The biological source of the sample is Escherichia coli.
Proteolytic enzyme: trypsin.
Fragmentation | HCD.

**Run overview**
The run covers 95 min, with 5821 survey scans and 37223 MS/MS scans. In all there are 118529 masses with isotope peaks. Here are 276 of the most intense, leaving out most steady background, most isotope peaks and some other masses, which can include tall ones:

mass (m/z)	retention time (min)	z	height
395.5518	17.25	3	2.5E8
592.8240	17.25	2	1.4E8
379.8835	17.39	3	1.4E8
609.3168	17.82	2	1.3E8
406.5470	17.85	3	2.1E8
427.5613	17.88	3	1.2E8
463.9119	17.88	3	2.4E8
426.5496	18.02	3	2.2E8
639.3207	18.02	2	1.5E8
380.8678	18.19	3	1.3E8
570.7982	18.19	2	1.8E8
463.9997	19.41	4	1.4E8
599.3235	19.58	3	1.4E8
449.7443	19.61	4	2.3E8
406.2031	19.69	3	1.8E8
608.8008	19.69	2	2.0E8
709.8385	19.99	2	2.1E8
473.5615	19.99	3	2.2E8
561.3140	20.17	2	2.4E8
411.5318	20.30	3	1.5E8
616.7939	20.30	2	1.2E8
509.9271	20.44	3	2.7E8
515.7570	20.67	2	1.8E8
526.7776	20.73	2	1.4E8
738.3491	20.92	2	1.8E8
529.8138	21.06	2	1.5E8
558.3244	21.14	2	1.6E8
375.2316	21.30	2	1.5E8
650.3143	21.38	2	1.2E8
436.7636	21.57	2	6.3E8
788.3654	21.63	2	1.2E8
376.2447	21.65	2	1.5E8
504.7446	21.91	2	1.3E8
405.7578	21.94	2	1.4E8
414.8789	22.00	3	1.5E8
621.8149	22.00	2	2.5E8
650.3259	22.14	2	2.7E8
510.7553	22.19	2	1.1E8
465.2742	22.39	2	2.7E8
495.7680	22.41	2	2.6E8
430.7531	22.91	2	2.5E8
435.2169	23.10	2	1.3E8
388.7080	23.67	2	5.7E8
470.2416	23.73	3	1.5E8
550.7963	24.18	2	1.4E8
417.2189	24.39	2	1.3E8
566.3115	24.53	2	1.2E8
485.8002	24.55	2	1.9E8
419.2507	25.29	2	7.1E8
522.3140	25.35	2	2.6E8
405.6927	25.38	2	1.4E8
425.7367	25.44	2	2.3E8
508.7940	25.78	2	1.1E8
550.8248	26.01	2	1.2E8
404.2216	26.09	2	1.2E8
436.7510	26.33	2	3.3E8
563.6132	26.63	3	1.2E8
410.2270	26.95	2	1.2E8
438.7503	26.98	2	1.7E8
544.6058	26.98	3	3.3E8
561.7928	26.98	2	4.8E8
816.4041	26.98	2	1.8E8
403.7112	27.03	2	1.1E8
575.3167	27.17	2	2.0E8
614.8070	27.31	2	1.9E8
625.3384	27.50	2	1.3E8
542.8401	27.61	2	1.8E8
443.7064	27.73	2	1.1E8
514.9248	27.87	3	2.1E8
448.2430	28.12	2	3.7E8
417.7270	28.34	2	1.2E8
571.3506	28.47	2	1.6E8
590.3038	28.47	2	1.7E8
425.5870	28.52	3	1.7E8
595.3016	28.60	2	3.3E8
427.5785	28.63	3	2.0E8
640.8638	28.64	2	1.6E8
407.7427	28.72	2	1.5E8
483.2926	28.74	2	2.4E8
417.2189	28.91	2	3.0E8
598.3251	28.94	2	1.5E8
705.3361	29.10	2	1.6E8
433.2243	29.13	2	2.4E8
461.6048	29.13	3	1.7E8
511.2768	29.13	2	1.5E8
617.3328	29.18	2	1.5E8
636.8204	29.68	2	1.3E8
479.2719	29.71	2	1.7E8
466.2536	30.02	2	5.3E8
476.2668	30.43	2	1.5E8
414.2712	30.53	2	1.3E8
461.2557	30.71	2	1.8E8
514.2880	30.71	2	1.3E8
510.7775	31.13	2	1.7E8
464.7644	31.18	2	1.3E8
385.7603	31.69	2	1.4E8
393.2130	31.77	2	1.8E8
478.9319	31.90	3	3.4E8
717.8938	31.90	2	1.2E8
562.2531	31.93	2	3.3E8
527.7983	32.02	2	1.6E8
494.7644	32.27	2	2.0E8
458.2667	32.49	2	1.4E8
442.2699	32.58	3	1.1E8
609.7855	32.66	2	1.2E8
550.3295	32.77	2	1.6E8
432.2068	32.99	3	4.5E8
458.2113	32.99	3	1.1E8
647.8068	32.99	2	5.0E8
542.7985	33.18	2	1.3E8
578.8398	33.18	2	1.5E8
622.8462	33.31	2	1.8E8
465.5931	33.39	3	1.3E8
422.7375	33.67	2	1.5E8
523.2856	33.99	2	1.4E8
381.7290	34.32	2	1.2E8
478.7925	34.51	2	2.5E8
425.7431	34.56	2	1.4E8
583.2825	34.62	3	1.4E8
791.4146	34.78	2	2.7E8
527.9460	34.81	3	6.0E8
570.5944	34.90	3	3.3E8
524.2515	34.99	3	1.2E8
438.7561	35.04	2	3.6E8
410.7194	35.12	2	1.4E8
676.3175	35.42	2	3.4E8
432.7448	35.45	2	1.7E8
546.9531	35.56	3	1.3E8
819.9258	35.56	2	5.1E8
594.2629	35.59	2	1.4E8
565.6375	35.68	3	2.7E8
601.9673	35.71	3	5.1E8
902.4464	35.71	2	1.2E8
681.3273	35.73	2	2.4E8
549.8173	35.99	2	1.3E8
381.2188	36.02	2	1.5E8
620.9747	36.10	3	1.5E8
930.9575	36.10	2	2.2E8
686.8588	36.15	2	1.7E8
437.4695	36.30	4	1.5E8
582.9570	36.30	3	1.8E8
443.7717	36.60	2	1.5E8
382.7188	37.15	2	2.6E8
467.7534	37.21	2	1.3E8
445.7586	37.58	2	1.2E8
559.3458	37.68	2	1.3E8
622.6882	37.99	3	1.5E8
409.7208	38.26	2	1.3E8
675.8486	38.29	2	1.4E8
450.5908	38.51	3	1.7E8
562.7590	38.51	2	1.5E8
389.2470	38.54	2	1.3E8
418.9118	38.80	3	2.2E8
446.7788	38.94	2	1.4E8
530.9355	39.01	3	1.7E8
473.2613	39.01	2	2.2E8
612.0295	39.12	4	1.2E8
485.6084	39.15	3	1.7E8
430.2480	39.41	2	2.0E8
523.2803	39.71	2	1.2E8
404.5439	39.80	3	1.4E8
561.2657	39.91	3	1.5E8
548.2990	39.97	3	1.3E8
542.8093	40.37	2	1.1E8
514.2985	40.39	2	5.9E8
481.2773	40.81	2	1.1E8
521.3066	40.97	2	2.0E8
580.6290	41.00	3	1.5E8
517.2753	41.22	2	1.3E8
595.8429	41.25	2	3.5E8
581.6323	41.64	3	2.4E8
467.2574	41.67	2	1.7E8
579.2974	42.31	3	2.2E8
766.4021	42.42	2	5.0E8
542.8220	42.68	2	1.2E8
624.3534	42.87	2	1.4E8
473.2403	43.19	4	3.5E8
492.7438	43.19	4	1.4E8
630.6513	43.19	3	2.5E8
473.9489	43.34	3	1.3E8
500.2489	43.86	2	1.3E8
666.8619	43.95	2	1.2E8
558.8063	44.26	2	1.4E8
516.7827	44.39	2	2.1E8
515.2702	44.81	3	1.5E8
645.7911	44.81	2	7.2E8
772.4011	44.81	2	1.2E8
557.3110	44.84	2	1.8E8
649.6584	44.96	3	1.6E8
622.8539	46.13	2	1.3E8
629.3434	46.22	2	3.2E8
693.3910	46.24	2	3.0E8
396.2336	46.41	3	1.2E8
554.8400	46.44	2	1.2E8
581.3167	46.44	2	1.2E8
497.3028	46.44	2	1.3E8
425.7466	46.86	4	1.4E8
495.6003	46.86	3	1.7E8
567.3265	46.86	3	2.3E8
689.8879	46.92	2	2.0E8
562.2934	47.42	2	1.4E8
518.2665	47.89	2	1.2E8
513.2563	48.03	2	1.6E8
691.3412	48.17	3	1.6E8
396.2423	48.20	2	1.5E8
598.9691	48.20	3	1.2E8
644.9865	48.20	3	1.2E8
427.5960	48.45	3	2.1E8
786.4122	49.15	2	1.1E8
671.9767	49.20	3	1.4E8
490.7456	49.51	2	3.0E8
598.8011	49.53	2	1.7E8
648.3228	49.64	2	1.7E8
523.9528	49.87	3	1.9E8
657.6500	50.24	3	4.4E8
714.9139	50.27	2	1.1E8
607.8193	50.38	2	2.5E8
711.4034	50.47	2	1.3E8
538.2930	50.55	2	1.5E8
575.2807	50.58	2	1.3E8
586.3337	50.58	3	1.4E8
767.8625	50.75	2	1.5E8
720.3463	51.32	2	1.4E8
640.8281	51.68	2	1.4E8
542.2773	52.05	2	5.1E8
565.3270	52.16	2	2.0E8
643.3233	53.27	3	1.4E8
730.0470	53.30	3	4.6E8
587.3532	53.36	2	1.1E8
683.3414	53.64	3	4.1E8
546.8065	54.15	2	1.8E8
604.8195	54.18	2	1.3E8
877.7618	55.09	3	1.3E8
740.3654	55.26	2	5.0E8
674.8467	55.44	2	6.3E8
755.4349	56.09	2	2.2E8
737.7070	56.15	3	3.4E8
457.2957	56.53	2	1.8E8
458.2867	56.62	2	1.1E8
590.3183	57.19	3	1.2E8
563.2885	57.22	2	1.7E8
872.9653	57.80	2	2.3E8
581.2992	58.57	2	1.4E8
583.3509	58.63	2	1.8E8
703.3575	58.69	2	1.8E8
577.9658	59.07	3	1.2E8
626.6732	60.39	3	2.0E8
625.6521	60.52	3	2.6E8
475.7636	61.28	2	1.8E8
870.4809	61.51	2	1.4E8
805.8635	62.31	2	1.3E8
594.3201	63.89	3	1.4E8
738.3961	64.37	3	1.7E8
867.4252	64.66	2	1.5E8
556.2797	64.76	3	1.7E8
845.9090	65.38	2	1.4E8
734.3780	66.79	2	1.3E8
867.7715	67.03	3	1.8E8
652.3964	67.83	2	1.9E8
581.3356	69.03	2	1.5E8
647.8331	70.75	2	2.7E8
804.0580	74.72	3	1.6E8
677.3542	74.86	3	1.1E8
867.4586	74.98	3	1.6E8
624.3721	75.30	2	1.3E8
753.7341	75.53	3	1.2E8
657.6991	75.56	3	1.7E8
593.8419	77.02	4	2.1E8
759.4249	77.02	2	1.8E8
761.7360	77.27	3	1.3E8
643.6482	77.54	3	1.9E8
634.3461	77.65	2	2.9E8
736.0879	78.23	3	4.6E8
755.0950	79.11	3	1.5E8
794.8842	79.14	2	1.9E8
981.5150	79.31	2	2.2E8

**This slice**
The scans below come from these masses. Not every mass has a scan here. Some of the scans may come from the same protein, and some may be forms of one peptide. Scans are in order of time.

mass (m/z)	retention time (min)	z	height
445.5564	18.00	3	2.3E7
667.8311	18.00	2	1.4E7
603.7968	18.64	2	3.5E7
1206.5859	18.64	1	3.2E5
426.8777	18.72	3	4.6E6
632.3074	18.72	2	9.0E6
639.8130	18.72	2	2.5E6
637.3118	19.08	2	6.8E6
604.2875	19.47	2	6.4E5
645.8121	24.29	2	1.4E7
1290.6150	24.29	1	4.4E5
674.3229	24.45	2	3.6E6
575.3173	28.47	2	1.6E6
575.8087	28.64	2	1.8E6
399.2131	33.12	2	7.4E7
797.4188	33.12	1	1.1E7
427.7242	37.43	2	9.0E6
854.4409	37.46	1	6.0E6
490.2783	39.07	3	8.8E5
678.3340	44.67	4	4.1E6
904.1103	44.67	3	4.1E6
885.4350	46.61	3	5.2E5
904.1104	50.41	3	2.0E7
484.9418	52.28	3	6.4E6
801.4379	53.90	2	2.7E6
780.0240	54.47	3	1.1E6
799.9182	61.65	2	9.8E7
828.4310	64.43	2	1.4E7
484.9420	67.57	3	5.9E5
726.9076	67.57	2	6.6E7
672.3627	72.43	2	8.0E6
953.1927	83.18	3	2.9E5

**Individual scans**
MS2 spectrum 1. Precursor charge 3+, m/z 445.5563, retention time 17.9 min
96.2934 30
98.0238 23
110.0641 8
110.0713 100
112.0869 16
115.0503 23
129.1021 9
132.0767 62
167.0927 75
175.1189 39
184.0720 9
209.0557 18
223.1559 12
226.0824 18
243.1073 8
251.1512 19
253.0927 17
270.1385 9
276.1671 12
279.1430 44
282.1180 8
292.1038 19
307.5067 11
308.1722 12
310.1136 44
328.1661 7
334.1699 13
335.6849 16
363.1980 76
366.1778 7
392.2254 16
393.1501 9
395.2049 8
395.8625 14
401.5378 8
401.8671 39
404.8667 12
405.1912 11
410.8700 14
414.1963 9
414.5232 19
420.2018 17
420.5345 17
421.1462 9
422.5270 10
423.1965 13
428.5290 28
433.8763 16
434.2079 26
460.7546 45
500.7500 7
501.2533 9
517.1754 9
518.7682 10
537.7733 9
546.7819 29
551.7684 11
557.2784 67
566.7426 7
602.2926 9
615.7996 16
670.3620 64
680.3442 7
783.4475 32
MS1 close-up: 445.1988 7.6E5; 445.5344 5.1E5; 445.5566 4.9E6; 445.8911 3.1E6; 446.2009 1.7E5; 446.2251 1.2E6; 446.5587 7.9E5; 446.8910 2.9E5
Hits:
1) NQGDHLLH[+57.0215]STR (fairly confident)
Assigned peaks: 110.07 is immonium H; 112.09 is immonium R-NH3; 175.12 is y1; 223.16 is internal HL-CO; 226.08 is b2-NH3; 243.11 is b2; 251.15 is internal HL; 253.09 is internal DH; 270.14 is y4-H2O++; 276.17 is y2; 279.14 is y4++; 282.12 is b3-H2O; 308.17 is internal LH[+57.0215]; 310.11 is internal GDH; 335.68 is y5++; 363.20 is y3; 366.18 is internal DHL; 392.23 is y6++; 395.20 is internal LH[+57.0215]S; 423.20 is internal GDHL; 460.75 is y7++; 537.77 is y9-H2O++; 546.78 is y9++; 557.28 is y4; 602.29 is y10-NH3++; 670.36 is y5; 783.45 is y6

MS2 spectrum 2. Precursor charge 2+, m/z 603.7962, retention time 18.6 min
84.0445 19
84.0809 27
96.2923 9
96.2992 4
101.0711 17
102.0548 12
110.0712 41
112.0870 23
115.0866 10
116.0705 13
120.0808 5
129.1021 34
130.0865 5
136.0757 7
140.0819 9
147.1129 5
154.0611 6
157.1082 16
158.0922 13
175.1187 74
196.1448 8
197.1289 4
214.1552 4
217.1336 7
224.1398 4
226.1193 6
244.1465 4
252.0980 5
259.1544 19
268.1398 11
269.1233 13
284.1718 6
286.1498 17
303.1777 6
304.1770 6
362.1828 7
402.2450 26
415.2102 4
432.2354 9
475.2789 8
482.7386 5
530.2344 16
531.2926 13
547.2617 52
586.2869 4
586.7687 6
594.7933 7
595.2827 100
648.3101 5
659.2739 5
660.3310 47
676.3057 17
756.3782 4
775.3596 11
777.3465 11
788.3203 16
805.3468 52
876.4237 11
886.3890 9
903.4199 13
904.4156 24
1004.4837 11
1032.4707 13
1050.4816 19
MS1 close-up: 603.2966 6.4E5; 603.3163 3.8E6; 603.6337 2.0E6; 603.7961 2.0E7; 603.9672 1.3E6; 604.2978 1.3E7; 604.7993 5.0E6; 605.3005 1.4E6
Hits:
1) RFQDEEVQR (confident)
Assigned peaks: 84.04 is immonium E-H2O; 101.07 is immonium Q; 102.05 is immonium E; 112.09 is immonium R-NH3; 120.08 is immonium F; 157.11 is y1-H2O; 158.09 is y1-NH3; 175.12 is y1; 286.15 is y2-NH3; 303.18 is y2; 304.18 is b2; 402.25 is y3; 415.21 is b3-NH3; 432.24 is b3; 530.23 is b4-NH3; 531.29 is y4; 547.26 is b4; 594.79 is parent-H2O++; 595.28 is parent-NH3++; 648.31 is a5; 659.27 is b5-NH3; 660.33 is y5; 676.31 is b5; 775.36 is y6; 788.32 is b6-NH3; 805.35 is b6; 876.42 is a7; 903.42 is y7; 904.42 is b7; 1004.48 is a8; 1032.47 is b8; 1050.48 is y8

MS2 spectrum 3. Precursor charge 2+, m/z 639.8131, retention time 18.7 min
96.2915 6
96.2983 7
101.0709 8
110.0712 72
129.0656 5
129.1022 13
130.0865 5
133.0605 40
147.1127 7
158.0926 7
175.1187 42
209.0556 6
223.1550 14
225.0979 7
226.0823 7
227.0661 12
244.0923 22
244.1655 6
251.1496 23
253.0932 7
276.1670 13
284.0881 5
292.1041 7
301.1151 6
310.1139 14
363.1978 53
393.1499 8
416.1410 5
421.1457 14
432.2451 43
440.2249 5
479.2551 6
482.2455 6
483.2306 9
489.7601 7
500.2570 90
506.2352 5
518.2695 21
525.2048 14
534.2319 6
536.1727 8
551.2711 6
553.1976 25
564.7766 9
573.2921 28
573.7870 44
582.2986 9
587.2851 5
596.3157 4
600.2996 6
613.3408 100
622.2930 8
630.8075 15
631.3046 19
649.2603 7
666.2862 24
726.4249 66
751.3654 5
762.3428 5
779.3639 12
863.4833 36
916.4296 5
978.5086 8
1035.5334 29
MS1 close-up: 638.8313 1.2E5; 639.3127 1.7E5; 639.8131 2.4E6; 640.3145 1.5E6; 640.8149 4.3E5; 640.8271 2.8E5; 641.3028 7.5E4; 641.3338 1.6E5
Against scan 1, the neutral mass is about 56.04 Da lighter. The peaks in common include scan 1's y1, y2 and y3.
Hits:
1) N[+0.9840]QGDHLLHSTR (fairly confident)
Assigned peaks: 101.07 is immonium Q; 110.07 is immonium H; 158.09 is y1-NH3; 175.12 is y1; 223.16 is internal HL-CO; 225.10 is internal HS; 226.08 is b2-H2O; 227.07 is b2-NH3; 244.09 is b2; 251.15 is internal HL; 253.09 is internal DH; 276.17 is y2; 284.09 is b3-NH3; 301.12 is b3; 310.11 is internal GDH; 363.20 is y3; 416.14 is b4; 432.25 is y7++; 482.25 is y4-H2O; 483.23 is y4-NH3; 489.76 is y8++; 500.26 is y4; 518.27 is y9++; 525.20 is a5; 536.17 is b5-NH3; 553.20 is b5; 573.29 is y10-H2O++; 573.79 is y10-NH3++; 582.30 is y10++; 596.32 is y5-NH3; 613.34 is y5; 630.81 is parent-H2O++; 631.30 is parent-NH3++; 649.26 is b6-NH3; 666.29 is b6; 726.42 is y6; 762.34 is b7-NH3; 779.36 is b7; 863.48 is y7; 916.43 is b8; 978.51 is y8; 1035.53 is y9

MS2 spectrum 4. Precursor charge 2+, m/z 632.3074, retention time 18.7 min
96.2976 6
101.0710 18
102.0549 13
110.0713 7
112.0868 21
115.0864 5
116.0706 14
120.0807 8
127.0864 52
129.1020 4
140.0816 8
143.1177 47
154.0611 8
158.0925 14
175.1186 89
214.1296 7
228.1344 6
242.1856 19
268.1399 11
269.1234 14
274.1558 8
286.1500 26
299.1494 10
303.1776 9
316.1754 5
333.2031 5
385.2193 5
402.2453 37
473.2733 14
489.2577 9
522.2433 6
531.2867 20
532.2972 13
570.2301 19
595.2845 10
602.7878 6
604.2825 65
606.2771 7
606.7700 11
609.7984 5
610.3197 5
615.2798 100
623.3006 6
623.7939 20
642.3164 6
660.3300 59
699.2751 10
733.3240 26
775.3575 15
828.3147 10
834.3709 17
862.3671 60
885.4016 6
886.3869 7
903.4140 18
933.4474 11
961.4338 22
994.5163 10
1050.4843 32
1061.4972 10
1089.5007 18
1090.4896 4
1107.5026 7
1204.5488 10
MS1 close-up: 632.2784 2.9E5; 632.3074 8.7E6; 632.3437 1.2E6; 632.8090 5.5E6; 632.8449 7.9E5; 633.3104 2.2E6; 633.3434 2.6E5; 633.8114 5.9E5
Relative to scan 2, this peptide measures about 57.02 Da heavier. Shared peaks include that scan's y1, y2, y3, y4, y5, y6, y7 and y8. Shifted by that mass: scan 2's b3 to 489.26, b4 to 604.28, b5 to 733.32, b6 to 862.37, b7 to 961.43.
Hits:
1) [+57.0215]-RFQDEEVQR (fairly confident)
Assigned peaks: 101.07 is immonium Q; 102.05 is immonium E; 112.09 is immonium R-NH3; 120.08 is immonium F; 158.09 is y1-NH3; 175.12 is y1; 214.13 is b1; 228.13 is internal VQ; 286.15 is y2-NH3; 303.18 is y2; 333.20 is a2; 385.22 is y3-NH3; 402.25 is y3; 489.26 is b3; 531.29 is y4; 604.28 is b4; 623.30 is parent-H2O++; 623.79 is parent-NH3++; 642.32 is y5-H2O; 660.33 is y5; 733.32 is b5; 775.36 is y6; 834.37 is a6; 862.37 is b6; 885.40 is y7-H2O; 886.39 is y7-NH3; 903.41 is y7; 933.45 is a7; 961.43 is b7; 1050.48 is y8; 1061.50 is a8; 1089.50 is b8

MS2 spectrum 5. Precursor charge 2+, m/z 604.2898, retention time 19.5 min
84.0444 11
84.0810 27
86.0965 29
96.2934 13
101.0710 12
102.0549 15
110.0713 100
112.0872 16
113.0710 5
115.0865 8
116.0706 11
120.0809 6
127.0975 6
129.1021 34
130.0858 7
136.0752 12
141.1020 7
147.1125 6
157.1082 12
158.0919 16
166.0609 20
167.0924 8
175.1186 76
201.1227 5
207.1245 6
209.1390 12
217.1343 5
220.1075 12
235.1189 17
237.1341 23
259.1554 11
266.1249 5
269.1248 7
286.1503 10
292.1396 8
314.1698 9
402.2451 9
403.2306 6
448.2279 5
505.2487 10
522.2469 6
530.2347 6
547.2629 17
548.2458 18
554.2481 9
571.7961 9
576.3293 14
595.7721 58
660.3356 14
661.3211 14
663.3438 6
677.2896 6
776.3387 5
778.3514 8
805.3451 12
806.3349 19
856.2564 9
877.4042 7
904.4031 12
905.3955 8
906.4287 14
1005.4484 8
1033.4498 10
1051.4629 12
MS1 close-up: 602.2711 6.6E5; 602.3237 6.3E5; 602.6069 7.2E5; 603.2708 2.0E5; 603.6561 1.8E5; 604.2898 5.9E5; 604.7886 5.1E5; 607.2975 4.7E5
Hits:
1) RFQ[+0.9840]DEEVQR (tentative)
2) RFQDEEVQ[+0.9840]R (doubtful)
Positional isomers that this scan does not fully resolve.
Assigned peaks, assuming the first: 84.04 is immonium E-H2O; 101.07 is immonium Q; 102.05 is immonium E; 112.09 is immonium R-NH3; 120.08 is immonium F; 157.11 is y1-H2O; 158.09 is y1-NH3; 175.12 is y1; 286.15 is y2-NH3; 402.25 is y3; 530.23 is b4-H2O; 548.25 is b4; 595.77 is parent-NH3++; 660.34 is y5; 677.29 is b5; 806.33 is b6; 877.40 is a7; 904.40 is y7; 905.40 is b7; 1033.45 is b8; 1051.46 is y8

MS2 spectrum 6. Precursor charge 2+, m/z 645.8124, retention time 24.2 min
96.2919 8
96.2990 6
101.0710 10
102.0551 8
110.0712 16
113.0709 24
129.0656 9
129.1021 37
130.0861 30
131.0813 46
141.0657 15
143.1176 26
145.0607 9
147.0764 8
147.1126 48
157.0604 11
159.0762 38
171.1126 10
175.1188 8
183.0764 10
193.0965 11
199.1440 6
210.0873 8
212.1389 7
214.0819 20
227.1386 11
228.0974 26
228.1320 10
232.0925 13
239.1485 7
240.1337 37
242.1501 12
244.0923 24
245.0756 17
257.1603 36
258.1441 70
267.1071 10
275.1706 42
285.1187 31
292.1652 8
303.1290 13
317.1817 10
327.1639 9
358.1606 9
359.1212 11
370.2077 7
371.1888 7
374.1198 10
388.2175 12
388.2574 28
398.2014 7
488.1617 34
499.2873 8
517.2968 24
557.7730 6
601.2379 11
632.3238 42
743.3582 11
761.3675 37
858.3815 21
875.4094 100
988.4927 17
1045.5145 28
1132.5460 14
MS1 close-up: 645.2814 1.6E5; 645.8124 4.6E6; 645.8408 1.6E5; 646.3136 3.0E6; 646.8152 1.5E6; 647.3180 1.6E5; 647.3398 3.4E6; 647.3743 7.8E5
Hits:
1) ASSGLNEDEIQK (confident)
Assigned peaks: 101.07 is immonium Q; 102.06 is immonium E; 129.10 is y1-H2O; 130.09 is y1-NH3; 131.08 is a2; 141.07 is b2-H2O; 143.12 is internal GL-CO; 145.06 is internal SG; 147.11 is y1; 159.08 is b2; 171.11 is internal GL; 214.08 is internal SSG-H2O; 228.10 is b3-H2O; 228.13 is internal LN; 232.09 is internal SSG; 242.15 is internal IQ; 244.09 is internal NE; 245.08 is internal ED; 257.16 is y2-H2O; 258.14 is y2-NH3; 275.17 is y2; 285.12 is b4-H2O; 303.13 is b4; 358.16 is internal DEI; 359.12 is internal NED; 371.19 is internal EIQ; 374.12 is internal EDE; 388.26 is y3; 398.20 is b5-H2O; 488.16 is internal NEDE; 499.29 is y4-H2O; 517.30 is y4; 557.77 is y10-H2O++; 632.32 is y5; 743.36 is y6-H2O; 761.37 is y6; 858.38 is y7-NH3; 875.41 is y7; 988.49 is y8; 1045.51 is y9; 1132.55 is y10

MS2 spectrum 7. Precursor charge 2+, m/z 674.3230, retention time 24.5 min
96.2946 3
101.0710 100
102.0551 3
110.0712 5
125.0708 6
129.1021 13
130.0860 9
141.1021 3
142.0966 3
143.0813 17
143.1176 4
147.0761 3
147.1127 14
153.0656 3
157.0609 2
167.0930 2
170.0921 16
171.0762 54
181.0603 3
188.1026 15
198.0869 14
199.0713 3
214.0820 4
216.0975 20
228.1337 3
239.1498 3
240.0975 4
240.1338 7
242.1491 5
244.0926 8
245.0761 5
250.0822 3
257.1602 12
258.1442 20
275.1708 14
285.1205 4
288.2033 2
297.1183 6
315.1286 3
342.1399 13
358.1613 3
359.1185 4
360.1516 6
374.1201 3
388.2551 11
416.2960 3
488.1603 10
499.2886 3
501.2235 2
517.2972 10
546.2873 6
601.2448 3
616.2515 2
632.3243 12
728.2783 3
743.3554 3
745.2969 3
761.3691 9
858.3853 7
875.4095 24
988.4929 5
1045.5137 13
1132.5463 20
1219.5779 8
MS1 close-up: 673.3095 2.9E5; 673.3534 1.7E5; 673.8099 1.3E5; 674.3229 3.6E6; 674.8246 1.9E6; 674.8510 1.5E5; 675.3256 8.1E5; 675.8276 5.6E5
Compared with scan 6, this peptide measures about 57.02 Da heavier. The peaks in common include that scan's y3, y4, y5, y6, y7, y8, y9 and y10. Moved by the same mass: scan 6's b2 to 216.10, b4 to 360.15.
Hits:
1) [+57.0215]-ASSGLNEDEIQK (fairly confident)
Assigned peaks: 101.07 is a1; 102.06 is immonium E; 129.10 is y1-H2O; 130.09 is y1-NH3; 147.11 is y1; 188.10 is a2; 198.09 is b2-H2O; 216.10 is b2; 228.13 is internal LN; 242.15 is internal IQ; 244.09 is internal NE; 245.08 is internal ED; 257.16 is y2-H2O; 258.14 is y2-NH3; 275.17 is y2; 285.12 is b3-H2O; 342.14 is b4-H2O; 358.16 is internal DEI; 359.12 is internal NED; 360.15 is b4; 374.12 is internal EDE; 388.26 is y3; 488.16 is internal NEDE; 499.29 is y4-H2O; 517.30 is y4; 632.32 is y5; 743.36 is y6-H2O; 761.37 is y6; 858.39 is y7-NH3; 875.41 is y7; 988.49 is y8; 1045.51 is y9; 1132.55 is y10; 1219.58 is y11

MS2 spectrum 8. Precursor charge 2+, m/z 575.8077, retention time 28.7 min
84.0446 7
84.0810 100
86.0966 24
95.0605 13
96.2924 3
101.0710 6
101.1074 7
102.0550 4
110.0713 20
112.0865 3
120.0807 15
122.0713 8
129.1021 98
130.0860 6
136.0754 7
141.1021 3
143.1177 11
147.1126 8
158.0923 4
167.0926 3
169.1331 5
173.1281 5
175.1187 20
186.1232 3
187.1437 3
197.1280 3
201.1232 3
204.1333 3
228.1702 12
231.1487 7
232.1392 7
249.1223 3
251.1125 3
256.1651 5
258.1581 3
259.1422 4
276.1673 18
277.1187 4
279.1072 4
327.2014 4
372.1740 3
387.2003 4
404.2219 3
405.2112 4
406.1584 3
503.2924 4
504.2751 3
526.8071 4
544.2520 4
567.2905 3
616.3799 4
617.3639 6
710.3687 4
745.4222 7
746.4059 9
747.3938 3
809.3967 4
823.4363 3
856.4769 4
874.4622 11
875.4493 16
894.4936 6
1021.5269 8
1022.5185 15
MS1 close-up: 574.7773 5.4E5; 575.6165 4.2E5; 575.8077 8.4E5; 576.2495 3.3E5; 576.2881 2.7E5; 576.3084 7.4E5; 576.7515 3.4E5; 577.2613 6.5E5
Hits:
1) KFEELVQ[+0.9840]TR (doubtful)
2) KFEELVQTR at M+1 (doubtful)
The 1 Da shift has two readings: isotope or deamidation.
Assigned peaks, assuming the first: 84.04 is immonium E-H2O; 84.08 is immonium K-NH3; 86.10 is immonium L/I; 101.11 is a1; 102.06 is immonium E; 112.09 is immonium R-NH3; 120.08 is immonium F; 158.09 is y1-NH3; 175.12 is y1; 258.16 is b2-H2O; 259.14 is b2-NH3; 276.17 is b2; 372.17 is internal EEL; 387.20 is b3-H2O; 405.21 is b3; 406.16 is internal FEE; 504.28 is y4; 567.29 is parent-NH3++; 617.36 is y5; 746.41 is b6; 875.45 is b7; 1022.52 is y8

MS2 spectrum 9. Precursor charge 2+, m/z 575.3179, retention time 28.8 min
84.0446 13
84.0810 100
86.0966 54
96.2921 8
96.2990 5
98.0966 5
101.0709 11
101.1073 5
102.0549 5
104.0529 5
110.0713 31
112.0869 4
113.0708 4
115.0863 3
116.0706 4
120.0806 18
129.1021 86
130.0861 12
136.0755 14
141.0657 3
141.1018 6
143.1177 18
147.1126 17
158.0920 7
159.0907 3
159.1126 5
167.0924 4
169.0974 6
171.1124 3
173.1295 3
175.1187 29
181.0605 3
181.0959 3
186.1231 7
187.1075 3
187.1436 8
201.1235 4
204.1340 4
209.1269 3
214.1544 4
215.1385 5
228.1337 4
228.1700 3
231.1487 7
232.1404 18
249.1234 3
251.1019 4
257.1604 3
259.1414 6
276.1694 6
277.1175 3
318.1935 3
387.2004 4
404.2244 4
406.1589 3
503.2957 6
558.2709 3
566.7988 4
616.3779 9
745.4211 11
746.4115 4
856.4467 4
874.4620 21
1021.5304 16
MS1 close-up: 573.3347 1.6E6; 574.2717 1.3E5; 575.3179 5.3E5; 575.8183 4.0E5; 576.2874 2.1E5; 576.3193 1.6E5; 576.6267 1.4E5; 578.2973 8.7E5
Hits:
1) KFEELVQTR (confident)
Assigned peaks: 84.04 is immonium E-H2O; 84.08 is immonium K-NH3; 86.10 is immonium L/I; 101.07 is immonium Q; 101.11 is a1; 102.05 is immonium E; 112.09 is immonium R-NH3; 120.08 is immonium F; 158.09 is y1-NH3; 175.12 is y1; 259.14 is b2-NH3; 276.17 is b2; 387.20 is b3-H2O; 404.22 is y3; 406.16 is internal FEE; 503.30 is y4; 566.80 is parent-NH3++; 616.38 is y5; 745.42 is y6; 746.41 is b6; 856.45 is b7-H2O; 874.46 is b7; 1021.53 is y8

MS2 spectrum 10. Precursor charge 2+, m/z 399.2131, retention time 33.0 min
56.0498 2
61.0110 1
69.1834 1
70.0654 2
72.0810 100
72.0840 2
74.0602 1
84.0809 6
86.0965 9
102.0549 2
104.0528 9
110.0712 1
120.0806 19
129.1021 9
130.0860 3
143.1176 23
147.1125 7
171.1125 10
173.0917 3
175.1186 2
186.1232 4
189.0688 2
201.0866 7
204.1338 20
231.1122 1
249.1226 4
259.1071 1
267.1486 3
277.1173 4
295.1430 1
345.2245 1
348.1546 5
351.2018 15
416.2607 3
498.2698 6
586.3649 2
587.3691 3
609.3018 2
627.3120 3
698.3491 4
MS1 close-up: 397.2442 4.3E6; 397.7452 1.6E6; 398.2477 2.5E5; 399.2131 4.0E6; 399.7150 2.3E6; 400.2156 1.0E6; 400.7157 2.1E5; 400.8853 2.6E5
Hits:
1) VAEFFGK (confident)
Assigned peaks: 72.08 is immonium V; 84.08 is immonium K-NH3; 102.05 is immonium E; 120.08 is immonium F; 129.10 is y1-H2O; 130.09 is y1-NH3; 143.12 is a2; 147.11 is y1; 171.11 is b2; 173.09 is internal AE-CO; 186.12 is y2-H2O; 201.09 is internal AE; 204.13 is y2; 249.12 is internal EF-CO; 259.11 is internal EF-H2O; 267.15 is internal FF-CO; 277.12 is internal EF; 295.14 is internal FF; 348.15 is internal AEF; 351.20 is y3; 498.27 is y4; 609.30 is y5-H2O; 627.31 is y5; 698.35 is y6

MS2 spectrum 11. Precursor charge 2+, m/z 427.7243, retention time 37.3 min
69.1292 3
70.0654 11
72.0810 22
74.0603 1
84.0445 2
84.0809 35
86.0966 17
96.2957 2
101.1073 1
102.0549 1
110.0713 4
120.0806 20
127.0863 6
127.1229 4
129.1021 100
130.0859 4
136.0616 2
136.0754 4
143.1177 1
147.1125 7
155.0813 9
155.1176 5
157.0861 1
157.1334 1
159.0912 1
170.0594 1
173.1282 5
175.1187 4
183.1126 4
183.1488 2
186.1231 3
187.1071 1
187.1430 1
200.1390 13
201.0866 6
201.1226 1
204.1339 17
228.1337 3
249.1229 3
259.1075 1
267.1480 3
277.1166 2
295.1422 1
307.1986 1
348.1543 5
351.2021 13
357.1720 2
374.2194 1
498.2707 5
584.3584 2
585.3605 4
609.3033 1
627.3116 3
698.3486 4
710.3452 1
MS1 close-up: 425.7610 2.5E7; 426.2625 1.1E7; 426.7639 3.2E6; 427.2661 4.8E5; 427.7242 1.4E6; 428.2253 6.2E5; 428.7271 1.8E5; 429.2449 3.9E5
Relative to scan 10, this peptide measures about 57.02 Da heavier. The peaks in common include that scan's y1, y2, y3, y4, y5 and y6. Shifted by that mass: that scan's b2 to 228.13.
Hits:
1) [+57.0215]-VAEFFGK (fairly confident)
Assigned peaks: 72.08 is immonium V; 84.04 is immonium E-H2O; 84.08 is immonium K-NH3; 101.11 is immonium K; 102.05 is immonium E; 120.08 is immonium F; 129.10 is a1; 130.09 is y1-NH3; 147.11 is y1; 186.12 is y2-H2O; 187.11 is y2-NH3; 200.14 is a2; 201.09 is internal AE; 204.13 is y2; 228.13 is b2; 249.12 is internal EF-CO; 259.11 is internal EF-H2O; 267.15 is internal FF-CO; 277.12 is internal EF; 295.14 is internal FF; 348.15 is internal AEF; 351.20 is y3; 357.17 is b3; 498.27 is y4; 609.30 is y5-H2O; 627.31 is y5; 698.35 is y6

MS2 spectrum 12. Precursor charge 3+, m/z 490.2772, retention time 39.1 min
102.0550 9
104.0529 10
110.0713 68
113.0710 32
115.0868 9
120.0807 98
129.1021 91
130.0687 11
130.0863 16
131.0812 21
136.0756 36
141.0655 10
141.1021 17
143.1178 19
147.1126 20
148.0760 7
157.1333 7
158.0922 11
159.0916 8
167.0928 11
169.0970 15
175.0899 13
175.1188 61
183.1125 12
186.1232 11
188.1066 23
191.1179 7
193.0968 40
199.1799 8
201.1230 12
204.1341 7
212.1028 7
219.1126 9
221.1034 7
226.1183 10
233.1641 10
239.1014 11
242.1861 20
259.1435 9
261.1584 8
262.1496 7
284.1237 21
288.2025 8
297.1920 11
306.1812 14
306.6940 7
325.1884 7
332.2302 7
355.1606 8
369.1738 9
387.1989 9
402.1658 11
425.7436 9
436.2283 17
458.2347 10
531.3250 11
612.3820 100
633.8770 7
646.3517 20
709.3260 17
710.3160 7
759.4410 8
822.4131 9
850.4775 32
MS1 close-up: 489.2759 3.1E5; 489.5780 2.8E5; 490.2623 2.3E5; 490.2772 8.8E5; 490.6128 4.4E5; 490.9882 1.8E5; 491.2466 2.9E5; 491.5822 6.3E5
Hits:
1) MAPPQISAEVLK[+57.0215]K (doubtful)
Assigned peaks: 102.06 is immonium E; 104.05 is immonium M; 129.10 is y1-H2O; 130.09 is y1-NH3; 147.11 is y1; 175.09 is a2; 332.23 is y2; 633.88 is y11++

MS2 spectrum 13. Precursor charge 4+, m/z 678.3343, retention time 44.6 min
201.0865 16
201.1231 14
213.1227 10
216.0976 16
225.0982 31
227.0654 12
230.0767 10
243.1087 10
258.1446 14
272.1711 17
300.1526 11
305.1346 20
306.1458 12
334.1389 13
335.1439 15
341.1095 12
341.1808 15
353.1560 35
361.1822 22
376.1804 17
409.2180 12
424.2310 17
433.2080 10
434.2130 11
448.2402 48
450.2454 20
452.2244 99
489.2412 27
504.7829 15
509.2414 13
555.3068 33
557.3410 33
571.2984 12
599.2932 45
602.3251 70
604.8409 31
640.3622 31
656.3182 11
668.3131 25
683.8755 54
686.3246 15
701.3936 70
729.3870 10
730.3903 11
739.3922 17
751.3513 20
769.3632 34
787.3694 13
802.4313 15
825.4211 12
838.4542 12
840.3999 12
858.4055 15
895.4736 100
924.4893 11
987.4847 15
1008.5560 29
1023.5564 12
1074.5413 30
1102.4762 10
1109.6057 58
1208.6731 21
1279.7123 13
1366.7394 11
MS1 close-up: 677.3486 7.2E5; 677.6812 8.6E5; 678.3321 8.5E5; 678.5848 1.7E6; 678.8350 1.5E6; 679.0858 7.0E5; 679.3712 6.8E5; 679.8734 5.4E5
Hits:
1) HSQVFSTAEDNQSAVTIH[+57.0215]VLQGER (fairly confident)
Assigned peaks: 201.09 is internal AE; 201.12 is internal VT; 216.10 is internal SQ; 225.10 is b2; 230.08 is internal DN; 243.11 is internal NQ; 258.14 is internal SAV; 300.15 is b5++; 335.14 is b3-H2O; 353.16 is b3; 361.18 is y3; 409.22 is internal TIH[+57.0215]; 424.23 is a4; 434.21 is b4-H2O; 448.24 is y7++; 452.22 is b4; 489.24 is y4; 504.78 is y8++; 555.31 is y9++; 571.30 is a5; 599.29 is b5; 602.33 is y5; 604.84 is y10++; 640.36 is y11++; 668.31 is b6-H2O; 683.88 is y12++; 686.32 is b6; 701.39 is y6; 739.39 is y13-NH3++; 769.36 is b7-H2O; 787.37 is b7; 840.40 is b8-H2O; 858.41 is b8; 895.47 is y7; 1008.56 is y8; 1102.48 is b10; 1109.61 is y9; 1208.67 is y10; 1279.71 is y11; 1366.74 is y12

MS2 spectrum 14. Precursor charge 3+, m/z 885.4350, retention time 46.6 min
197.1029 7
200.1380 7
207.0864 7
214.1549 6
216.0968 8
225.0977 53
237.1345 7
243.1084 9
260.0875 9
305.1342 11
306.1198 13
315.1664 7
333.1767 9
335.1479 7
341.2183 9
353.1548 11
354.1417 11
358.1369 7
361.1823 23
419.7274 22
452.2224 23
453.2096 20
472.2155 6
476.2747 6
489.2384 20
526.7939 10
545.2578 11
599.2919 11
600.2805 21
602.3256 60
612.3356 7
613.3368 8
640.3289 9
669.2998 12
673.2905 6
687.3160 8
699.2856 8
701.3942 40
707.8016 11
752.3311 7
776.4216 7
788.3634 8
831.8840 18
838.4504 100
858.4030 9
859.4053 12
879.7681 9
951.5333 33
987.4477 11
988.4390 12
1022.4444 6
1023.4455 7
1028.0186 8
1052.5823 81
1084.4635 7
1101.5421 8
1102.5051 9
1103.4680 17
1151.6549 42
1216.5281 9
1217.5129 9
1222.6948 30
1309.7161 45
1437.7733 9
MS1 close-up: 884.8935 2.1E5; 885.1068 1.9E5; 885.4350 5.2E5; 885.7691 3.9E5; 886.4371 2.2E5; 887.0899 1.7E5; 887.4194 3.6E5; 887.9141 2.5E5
Relative to scan 13, the neutral mass is about 56.02 Da lighter. Recurring here: scan 13's b2, y3, y4, y5 and y6.
Hits:
1) HSQ[+0.9840]VFSTAEDNQSAVTIHVLQGER (fairly confident)
Assigned peaks: 197.10 is a2; 207.09 is b2-H2O; 216.10 is internal QS; 225.10 is b2; 237.13 is internal HV; 243.11 is internal NQ; 335.15 is b6-H2O++; 341.22 is internal VLQ; 354.14 is b3; 358.14 is internal DNQ; 361.18 is y3; 419.73 is y7++; 453.21 is b4; 472.22 is y4-NH3; 476.27 is y8++; 489.24 is y4; 526.79 is y9++; 600.28 is b5; 602.33 is y5; 669.30 is b6-H2O; 673.29 is b12++; 687.32 is b6; 701.39 is y6; 707.80 is b13-H2O++; 752.33 is b14++; 776.42 is y14++; 788.36 is b7; 838.45 is y7; 859.41 is b8; 879.77 is parent-NH3+++; 951.53 is y8; 988.44 is b9; 1028.02 is y19++; 1052.58 is y9; 1101.54 is y20++; 1103.47 is b10; 1151.65 is y10; 1217.51 is b11; 1222.69 is y11; 1309.72 is y12; 1437.77 is y13

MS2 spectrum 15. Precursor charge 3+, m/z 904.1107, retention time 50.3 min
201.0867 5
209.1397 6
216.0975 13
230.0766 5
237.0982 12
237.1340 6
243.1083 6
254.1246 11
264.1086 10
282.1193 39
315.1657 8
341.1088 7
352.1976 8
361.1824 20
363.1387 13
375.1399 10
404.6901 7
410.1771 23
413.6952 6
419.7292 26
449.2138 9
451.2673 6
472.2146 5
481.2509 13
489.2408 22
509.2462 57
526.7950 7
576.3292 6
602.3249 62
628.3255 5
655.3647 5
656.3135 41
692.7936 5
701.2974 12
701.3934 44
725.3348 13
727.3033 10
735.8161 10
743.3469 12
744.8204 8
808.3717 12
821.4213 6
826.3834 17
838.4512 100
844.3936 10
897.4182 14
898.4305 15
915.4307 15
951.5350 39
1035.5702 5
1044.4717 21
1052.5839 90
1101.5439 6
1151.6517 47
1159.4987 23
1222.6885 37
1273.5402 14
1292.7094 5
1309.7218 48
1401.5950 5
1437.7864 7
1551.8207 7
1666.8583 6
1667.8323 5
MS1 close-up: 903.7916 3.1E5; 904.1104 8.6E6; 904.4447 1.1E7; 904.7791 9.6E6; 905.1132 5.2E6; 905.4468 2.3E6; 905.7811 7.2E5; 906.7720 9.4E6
Hits:
1) H[+57.0215]SQVFSTAEDNQSAVTIHVLQGER (tentative)
2) [+57.0215]-HSQVFSTAEDNQSAVTIHVLQGER (doubtful)
Positional isomers that this scan does not fully resolve.
Assigned peaks, assuming the first: 201.09 is internal AE; 209.14 is internal HV-CO; 216.10 is internal SQ; 230.08 is internal DN; 237.13 is internal HV; 243.11 is internal NQ; 254.12 is a2; 264.11 is b2-H2O; 282.12 is b2; 315.17 is internal SQV; 352.20 is internal TIH; 361.18 is y3; 410.18 is b3; 413.70 is b7-H2O++; 419.73 is y7++; 449.21 is b8-H2O++; 451.27 is internal VTIH; 472.21 is y4-NH3; 481.25 is a4; 489.24 is y4; 509.25 is b4; 526.80 is y9++; 576.33 is y10++; 602.32 is y5; 655.36 is y12++; 656.31 is b5; 692.79 is b12-NH3++; 701.30 is b12++; 701.39 is y6; 725.33 is b6-H2O; 735.82 is b13-H2O++; 743.35 is b6; 744.82 is b13++; 821.42 is y7-NH3; 826.38 is b7-H2O; 838.45 is y7; 844.39 is b7; 897.42 is b8-H2O; 898.43 is parent-NH3+++; 915.43 is b8; 951.54 is y8; 1044.47 is b9; 1052.58 is y9; 1101.54 is y20++; 1151.65 is y10; 1159.50 is b10; 1222.69 is y11; 1273.54 is b11; 1309.72 is y12; 1401.60 is b12; 1437.79 is y13; 1551.82 is y14; 1666.86 is y15

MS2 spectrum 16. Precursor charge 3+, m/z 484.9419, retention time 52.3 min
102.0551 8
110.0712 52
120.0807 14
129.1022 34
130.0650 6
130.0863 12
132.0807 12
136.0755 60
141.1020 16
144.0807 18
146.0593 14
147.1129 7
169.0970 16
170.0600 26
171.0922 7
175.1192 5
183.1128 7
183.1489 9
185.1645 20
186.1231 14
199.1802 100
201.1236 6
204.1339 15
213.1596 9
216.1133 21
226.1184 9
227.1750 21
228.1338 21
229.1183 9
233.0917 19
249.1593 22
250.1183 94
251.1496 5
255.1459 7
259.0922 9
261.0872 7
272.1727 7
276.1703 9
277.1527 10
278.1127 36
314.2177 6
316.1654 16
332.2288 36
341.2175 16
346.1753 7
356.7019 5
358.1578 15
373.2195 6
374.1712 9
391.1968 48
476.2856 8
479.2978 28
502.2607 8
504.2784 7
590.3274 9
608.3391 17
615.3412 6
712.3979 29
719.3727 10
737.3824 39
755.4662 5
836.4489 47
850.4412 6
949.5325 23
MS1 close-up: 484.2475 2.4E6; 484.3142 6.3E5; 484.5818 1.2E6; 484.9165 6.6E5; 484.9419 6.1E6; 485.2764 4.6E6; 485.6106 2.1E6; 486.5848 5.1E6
Hits:
1) LINYLVEEFK[+57.0215]K (leaning)
Assigned peaks: 102.06 is immonium E; 120.08 is immonium F; 129.10 is y1-H2O; 130.09 is y1-NH3; 136.08 is immonium Y; 147.11 is y1; 199.18 is a2; 227.18 is b2; 314.22 is y2-H2O; 332.23 is y2; 341.22 is b3; 358.16 is internal VEE; 391.20 is internal INY; 476.29 is a4; 479.30 is y3; 504.28 is b4; 590.33 is y4-H2O; 608.34 is y4; 719.37 is y5-H2O; 737.38 is y5; 836.45 is y6; 949.53 is y7

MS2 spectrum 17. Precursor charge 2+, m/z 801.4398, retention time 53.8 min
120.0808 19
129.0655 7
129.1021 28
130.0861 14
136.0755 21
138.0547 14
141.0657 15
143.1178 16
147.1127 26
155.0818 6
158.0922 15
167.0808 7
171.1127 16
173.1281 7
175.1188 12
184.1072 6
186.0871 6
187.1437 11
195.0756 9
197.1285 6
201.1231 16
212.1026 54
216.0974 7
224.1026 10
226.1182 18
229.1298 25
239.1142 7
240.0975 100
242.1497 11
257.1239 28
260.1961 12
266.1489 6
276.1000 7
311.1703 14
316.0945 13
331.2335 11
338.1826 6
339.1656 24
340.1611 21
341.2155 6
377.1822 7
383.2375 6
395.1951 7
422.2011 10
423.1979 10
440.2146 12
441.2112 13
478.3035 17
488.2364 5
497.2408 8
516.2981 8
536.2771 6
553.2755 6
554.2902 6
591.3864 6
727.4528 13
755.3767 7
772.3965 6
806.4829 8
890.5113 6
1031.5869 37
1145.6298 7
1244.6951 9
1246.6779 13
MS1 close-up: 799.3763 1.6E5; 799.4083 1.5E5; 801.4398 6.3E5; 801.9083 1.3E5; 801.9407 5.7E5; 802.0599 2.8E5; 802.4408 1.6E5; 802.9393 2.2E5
Hits:
1) [+57.0215]-QAVTNPQNTLFAIK (doubtful)
Assigned peaks: 120.08 is immonium F; 129.10 is y1-H2O; 130.09 is y1-NH3; 143.12 is internal AV-CO; 147.11 is y1; 158.09 is a1; 171.11 is internal AV; 173.13 is internal VT-CO; 184.11 is internal NP-CO; 186.09 is b1; 201.12 is internal VT; 212.10 is internal NP; 216.10 is internal TN; 226.12 is internal PQ; 229.13 is a2; 239.11 is b2-H2O; 240.10 is b2-NH3; 257.12 is b2; 260.20 is y2; 331.23 is y3; 338.18 is b3-H2O; 339.17 is b3-NH3; 340.16 is internal NPQ; 440.21 is b4-NH3; 441.21 is internal TNPQ; 478.30 is y4; 516.30 is y9++; 553.28 is b5-H2O; 554.29 is internal PQNTL; 591.39 is y5; 806.48 is y7; 1031.59 is y9; 1145.63 is y10; 1246.68 is y11

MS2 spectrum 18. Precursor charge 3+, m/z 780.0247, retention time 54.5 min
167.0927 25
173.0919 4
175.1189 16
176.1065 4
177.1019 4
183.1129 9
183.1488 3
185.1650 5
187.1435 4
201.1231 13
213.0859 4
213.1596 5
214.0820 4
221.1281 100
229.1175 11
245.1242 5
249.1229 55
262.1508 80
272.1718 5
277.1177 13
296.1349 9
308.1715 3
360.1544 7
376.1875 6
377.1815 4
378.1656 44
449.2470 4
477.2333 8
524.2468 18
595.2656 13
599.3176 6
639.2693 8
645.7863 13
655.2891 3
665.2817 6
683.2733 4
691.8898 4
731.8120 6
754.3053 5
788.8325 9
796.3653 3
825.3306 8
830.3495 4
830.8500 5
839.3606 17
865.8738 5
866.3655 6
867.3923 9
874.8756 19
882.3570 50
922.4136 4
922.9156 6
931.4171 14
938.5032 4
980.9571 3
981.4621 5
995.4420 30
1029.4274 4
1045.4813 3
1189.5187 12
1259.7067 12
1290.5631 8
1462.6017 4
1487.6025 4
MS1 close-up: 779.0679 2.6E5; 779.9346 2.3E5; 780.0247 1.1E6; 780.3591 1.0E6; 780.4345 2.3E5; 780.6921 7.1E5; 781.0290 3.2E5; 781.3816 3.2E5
Hits:
1) TFEVLATNGDTH[+57.0215]LGGEDFDSR (fairly confident)
Assigned peaks: 173.09 is internal AT; 175.12 is y1; 185.17 is internal VL-CO; 201.12 is internal EV-CO; 213.16 is internal VL; 221.13 is a2; 229.12 is internal EV; 245.12 is y2-NH3; 249.12 is b2; 262.15 is y2; 277.12 is internal FE; 296.13 is internal TH[+57.0215]; 308.17 is internal H[+57.0215]L; 360.15 is b3-H2O; 376.19 is internal FEV; 377.18 is y3; 378.17 is b3; 477.23 is b4; 524.25 is y4; 595.27 is y10++; 639.27 is y5; 645.79 is y11++; 731.81 is y13++; 788.83 is y14++; 825.33 is y7; 830.35 is y15-H2O++; 830.85 is y15-NH3++; 839.36 is y15++; 865.87 is y16-H2O++; 866.37 is y16-NH3++; 874.88 is y16++; 882.36 is y8; 922.41 is y17-H2O++; 922.92 is y17-NH3++; 931.42 is y17++; 980.96 is y18++; 981.46 is y18++ isotope; 995.44 is y9; 1045.48 is y19++; 1189.52 is y10; 1290.56 is y11; 1462.60 is y13

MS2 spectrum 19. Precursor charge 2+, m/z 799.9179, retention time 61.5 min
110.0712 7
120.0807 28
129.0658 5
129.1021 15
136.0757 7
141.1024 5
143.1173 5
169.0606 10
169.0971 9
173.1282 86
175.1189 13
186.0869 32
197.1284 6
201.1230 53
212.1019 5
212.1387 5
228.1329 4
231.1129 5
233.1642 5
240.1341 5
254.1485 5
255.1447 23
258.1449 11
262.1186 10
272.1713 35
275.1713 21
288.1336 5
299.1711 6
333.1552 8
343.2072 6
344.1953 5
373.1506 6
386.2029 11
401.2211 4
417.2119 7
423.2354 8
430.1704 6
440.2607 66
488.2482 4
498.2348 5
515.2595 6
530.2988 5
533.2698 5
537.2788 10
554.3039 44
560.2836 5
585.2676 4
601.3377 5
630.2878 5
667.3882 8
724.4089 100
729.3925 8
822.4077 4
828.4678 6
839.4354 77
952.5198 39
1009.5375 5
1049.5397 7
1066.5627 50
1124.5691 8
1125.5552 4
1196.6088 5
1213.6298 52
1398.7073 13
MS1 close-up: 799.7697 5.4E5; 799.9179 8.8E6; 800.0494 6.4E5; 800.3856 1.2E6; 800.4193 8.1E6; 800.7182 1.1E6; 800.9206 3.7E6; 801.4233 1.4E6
Hits:
1) SLGQFNLDGINPAPR (confident)
Assigned peaks: 120.08 is immonium F; 141.10 is internal PA-CO; 169.10 is internal PA; 173.13 is a2; 175.12 is y1; 186.09 is internal GQ; 201.12 is b2; 212.10 is internal NP; 228.13 is internal NL; 240.13 is b3-H2O; 255.14 is y2-NH3; 258.14 is b3; 262.12 is internal FN; 272.17 is y2; 299.17 is internal LGQ; 333.16 is internal GQF; 343.21 is y3; 386.20 is b4; 423.24 is y4-NH3; 440.26 is y4; 515.26 is b5-H2O; 533.27 is b5; 537.28 is y5-NH3; 554.30 is y5; 630.29 is b6-NH3; 667.39 is y6; 724.41 is y7; 822.41 is y8-NH3; 839.44 is y8; 952.52 is y9; 1049.54 is y10-NH3; 1066.56 is y10; 1196.61 is y11-NH3; 1213.63 is y11; 1398.71 is y13

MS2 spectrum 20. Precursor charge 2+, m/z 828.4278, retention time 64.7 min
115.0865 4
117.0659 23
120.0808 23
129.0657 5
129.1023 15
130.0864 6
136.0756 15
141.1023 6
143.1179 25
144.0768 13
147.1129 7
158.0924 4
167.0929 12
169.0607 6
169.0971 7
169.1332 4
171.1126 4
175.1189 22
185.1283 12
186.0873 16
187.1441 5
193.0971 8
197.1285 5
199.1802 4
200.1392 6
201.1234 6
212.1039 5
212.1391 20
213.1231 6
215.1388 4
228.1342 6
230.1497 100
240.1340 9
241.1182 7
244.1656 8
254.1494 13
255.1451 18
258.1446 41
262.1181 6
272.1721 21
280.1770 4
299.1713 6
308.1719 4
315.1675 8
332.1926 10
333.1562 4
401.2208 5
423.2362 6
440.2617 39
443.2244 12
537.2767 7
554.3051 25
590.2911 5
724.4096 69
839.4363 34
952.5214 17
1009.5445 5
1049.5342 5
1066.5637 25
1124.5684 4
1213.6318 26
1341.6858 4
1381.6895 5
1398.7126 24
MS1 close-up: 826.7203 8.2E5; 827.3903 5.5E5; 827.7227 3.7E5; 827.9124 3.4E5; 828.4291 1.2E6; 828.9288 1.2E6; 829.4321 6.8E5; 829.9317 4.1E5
Against scan 19, the neutral mass is about 57.02 Da heavier. Recurring here: that scan's y4, y5, y7, y8, y9, y10, y11 and y13. Moved by the same mass: scan 19's b2 to 258.14, b3 to 315.17, b4 to 443.22, b5 to 590.29.
Hits:
1) [+57.0215]-SLGQFNLDGINPAPR (tentative)
Assigned peaks: 117.07 is a1; 120.08 is immonium F; 141.10 is internal PA-CO; 143.12 is internal LG-CO; 158.09 is y1-NH3; 169.10 is internal PA; 171.11 is internal LG; 175.12 is y1; 186.09 is internal GQ; 200.14 is internal NL-CO; 212.10 is internal NP; 228.13 is internal NL; 230.15 is a2; 240.13 is b2-H2O; 255.15 is y2-NH3; 258.14 is b2; 262.12 is internal FN; 272.17 is y2; 299.17 is internal LGQ; 315.17 is b3; 333.16 is internal GQF; 423.24 is y4-NH3; 440.26 is y4; 443.22 is b4; 537.28 is y5-NH3; 554.31 is y5; 590.29 is b5; 724.41 is y7; 839.44 is y8; 952.52 is y9; 1049.53 is y10-NH3; 1066.56 is y10; 1213.63 is y11; 1341.69 is y12; 1381.69 is y13-NH3; 1398.71 is y13

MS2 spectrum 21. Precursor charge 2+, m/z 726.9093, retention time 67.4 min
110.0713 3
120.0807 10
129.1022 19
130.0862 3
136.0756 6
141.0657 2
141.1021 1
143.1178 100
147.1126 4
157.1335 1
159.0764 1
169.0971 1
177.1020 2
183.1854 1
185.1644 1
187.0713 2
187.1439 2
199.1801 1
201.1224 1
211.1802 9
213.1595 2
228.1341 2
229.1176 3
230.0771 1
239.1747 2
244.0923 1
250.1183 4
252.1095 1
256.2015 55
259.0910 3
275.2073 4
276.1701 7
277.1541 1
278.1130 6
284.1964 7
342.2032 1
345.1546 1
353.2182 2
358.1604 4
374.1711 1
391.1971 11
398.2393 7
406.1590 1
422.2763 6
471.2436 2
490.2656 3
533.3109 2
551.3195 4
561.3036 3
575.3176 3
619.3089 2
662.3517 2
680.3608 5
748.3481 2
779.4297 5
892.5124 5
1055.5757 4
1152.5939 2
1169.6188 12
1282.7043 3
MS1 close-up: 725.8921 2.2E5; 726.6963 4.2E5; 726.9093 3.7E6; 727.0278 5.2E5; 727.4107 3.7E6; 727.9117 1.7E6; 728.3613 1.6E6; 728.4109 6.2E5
Hits:
1) [+57.0215]-LINYLVEEFKK (fairly confident)
Assigned peaks: 120.08 is immonium F; 129.10 is y1-H2O; 130.09 is y1-NH3; 136.08 is immonium Y; 143.12 is a1; 147.11 is y1; 185.16 is internal LV-CO; 201.12 is internal VE-CO; 213.16 is internal LV; 228.13 is internal IN; 229.12 is internal VE; 250.12 is internal NY-CO; 256.20 is a2; 259.09 is internal EE; 275.21 is y2; 276.17 is internal FK; 277.15 is internal YL; 278.11 is internal NY; 284.20 is b2; 342.20 is internal LVE; 358.16 is internal VEE; 391.20 is internal INY; 398.24 is b3; 406.16 is internal EEF; 422.28 is y3; 471.24 is internal LVEE; 490.27 is internal NYLV; 533.31 is y4-H2O; 551.32 is y4; 561.30 is b4; 662.35 is y5-H2O; 680.36 is y5; 779.43 is y6; 892.51 is y7; 1055.58 is y8; 1152.59 is y9-NH3; 1169.62 is y9; 1282.70 is y10

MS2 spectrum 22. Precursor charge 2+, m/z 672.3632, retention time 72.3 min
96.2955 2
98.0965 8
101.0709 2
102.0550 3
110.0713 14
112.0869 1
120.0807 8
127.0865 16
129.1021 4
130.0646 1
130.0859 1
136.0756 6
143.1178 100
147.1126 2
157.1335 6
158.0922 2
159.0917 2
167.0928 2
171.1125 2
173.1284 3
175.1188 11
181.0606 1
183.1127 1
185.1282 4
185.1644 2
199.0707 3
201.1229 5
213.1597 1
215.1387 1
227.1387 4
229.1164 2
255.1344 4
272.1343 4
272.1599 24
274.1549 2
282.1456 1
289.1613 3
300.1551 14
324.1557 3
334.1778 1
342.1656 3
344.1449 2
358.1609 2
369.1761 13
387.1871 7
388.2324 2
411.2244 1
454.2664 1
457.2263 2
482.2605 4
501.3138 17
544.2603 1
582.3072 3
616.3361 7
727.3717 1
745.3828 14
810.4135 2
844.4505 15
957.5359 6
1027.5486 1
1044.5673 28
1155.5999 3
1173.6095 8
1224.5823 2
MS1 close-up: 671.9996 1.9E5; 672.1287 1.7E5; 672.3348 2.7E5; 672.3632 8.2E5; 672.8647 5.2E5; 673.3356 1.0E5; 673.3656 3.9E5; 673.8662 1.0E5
Hits:
1) [+57.0215]-LESLVEDLVNR (leaning)
Assigned peaks: 102.06 is immonium E; 112.09 is immonium R-NH3; 143.12 is a1; 158.09 is y1-NH3; 171.11 is b1; 173.13 is internal SL-CO; 175.12 is y1; 183.11 is internal SL-H2O; 185.16 is internal LV-CO; 201.12 is internal SL; 213.16 is internal LV; 229.12 is internal VE; 272.13 is y2-NH3; 272.16 is a2; 282.15 is b2-H2O; 289.16 is y2; 300.16 is b2; 344.14 is internal VED; 358.16 is internal EDL; 369.18 is b3-H2O; 387.19 is b3; 388.23 is y3; 457.23 is internal LVED; 482.26 is b4-H2O; 501.31 is y4; 616.34 is y5; 727.37 is y6-H2O; 745.38 is y6; 844.45 is y7; 957.54 is y8; 1027.55 is y9-NH3; 1044.57 is y9; 1155.60 is y10-H2O; 1173.61 is y10

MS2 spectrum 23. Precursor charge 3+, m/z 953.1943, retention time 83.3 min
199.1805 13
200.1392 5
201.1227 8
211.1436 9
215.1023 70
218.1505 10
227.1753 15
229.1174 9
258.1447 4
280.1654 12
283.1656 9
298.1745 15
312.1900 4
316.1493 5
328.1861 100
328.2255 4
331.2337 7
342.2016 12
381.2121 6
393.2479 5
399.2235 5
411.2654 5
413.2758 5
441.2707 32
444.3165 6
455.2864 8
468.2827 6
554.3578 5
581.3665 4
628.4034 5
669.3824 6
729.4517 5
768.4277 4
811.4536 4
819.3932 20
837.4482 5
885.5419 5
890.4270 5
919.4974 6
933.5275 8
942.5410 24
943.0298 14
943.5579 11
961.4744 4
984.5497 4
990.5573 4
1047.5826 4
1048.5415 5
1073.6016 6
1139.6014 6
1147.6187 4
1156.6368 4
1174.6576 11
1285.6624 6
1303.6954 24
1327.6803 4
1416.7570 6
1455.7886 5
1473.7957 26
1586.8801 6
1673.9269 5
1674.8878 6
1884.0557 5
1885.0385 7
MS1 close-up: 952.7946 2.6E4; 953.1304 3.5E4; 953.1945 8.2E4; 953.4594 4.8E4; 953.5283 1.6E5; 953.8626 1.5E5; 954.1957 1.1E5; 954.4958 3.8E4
Hits:
1) DVLLLDVTPLSLGIETMGGVM[+57.0215]TTLIAK (doubtful)
Assigned peaks: 199.18 is internal LL-CO; 200.14 is y2-H2O; 201.12 is y2-NH3; 211.14 is internal PL; 215.10 is b2; 218.15 is y2; 227.18 is internal LL; 229.12 is internal LD; 258.14 is internal SLG; 280.17 is internal VTP-H2O; 298.17 is internal VTP; 312.19 is internal TPL; 316.15 is internal DVT; 328.19 is b3; 328.23 is internal TLI; 331.23 is y3; 342.20 is internal LLD; 399.22 is internal TPLS; 413.28 is a4; 441.27 is b4; 444.32 is y4; 455.29 is internal LLLD; 468.28 is internal PLSLG; 554.36 is b5; 581.37 is internal PLSLGI; 628.40 is y6-H2O; 669.38 is b6; 837.45 is y16-H2O++; 990.56 is y9; 1047.58 is y10; 1674.89 is y16-NH3

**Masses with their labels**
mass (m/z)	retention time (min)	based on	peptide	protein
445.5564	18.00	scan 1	NQGDHLLH[+57.0215]STR	dnaK
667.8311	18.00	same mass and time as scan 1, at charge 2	NQGDHLLH[+57.0215]STR	dnaK
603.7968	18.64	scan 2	RFQDEEVQR	dnaK
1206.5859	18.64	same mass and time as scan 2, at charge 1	RFQDEEVQR	dnaK
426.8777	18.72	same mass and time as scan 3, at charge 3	N[+0.9840]QGDHLLHSTR	dnaK
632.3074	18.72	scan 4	[+57.0215]-RFQDEEVQR	dnaK
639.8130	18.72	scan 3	N[+0.9840]QGDHLLHSTR	dnaK
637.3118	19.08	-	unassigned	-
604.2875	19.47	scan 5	RFQ[+0.9840]DEEVQR (only a guess)	dnaK, if the peptide is right
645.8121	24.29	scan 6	ASSGLNEDEIQK	dnaK
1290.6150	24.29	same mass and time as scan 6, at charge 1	ASSGLNEDEIQK	dnaK
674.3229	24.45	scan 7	[+57.0215]-ASSGLNEDEIQK	dnaK
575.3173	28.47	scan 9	KFEELVQTR	dnaK
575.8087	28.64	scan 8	KFEELVQ[+0.9840]TR (only a guess)	dnaK, if the peptide is right
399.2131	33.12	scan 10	VAEFFGK	dnaK
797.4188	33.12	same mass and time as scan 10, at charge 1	VAEFFGK	dnaK
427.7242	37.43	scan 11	[+57.0215]-VAEFFGK	dnaK
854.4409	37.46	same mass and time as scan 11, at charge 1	[+57.0215]-VAEFFGK	dnaK
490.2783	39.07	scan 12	MAPPQISAEVLK[+57.0215]K (only a guess)	dnaK, if the peptide is right
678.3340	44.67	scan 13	HSQVFSTAEDNQSAVTIH[+57.0215]VLQGER	dnaK
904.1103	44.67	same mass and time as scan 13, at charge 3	HSQVFSTAEDNQSAVTIH[+57.0215]VLQGER	dnaK
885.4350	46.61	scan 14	HSQ[+0.9840]VFSTAEDNQSAVTIHVLQGER	dnaK
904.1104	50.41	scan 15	H[+57.0215]SQVFSTAEDNQSAVTIHVLQGER (only a guess)	dnaK, if the peptide is right
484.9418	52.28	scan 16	LINYLVEEFK[+57.0215]K (uncertain)	dnaK, if the peptide is right
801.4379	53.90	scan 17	[+57.0215]-QAVTNPQNTLFAIK (only a guess)	dnaK, if the peptide is right
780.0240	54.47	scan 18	TFEVLATNGDTH[+57.0215]LGGEDFDSR	dnaK
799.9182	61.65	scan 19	SLGQFNLDGINPAPR	dnaK
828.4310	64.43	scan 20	[+57.0215]-SLGQFNLDGINPAPR (uncertain)	dnaK, if the peptide is right
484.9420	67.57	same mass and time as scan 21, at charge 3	[+57.0215]-LINYLVEEFKK	dnaK
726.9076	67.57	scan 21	[+57.0215]-LINYLVEEFKK	dnaK
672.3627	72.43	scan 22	[+57.0215]-LESLVEDLVNR (uncertain)	dnaK, if the peptide is right
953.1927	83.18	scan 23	DVLLLDVTPLSLGIETMGGVM[+57.0215]TTLIAK (only a guess)	dnaK, if the peptide is right

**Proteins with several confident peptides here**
- Scans 1, 2, 3, 4, 6, 7, 9, 10, 11, 13, 14, 18, 19 and 21: 9 peptides of Chaperone protein DnaK (dnaK, P0A6Z0). These scans cover residues 76-84, 215-246, 353-359, 422-445, 453-467, 503-514 and 528-547 of its 638 residues. Scans 5, 8, 12, 15, 16, 17, 20, 22 and 23 may belong here too.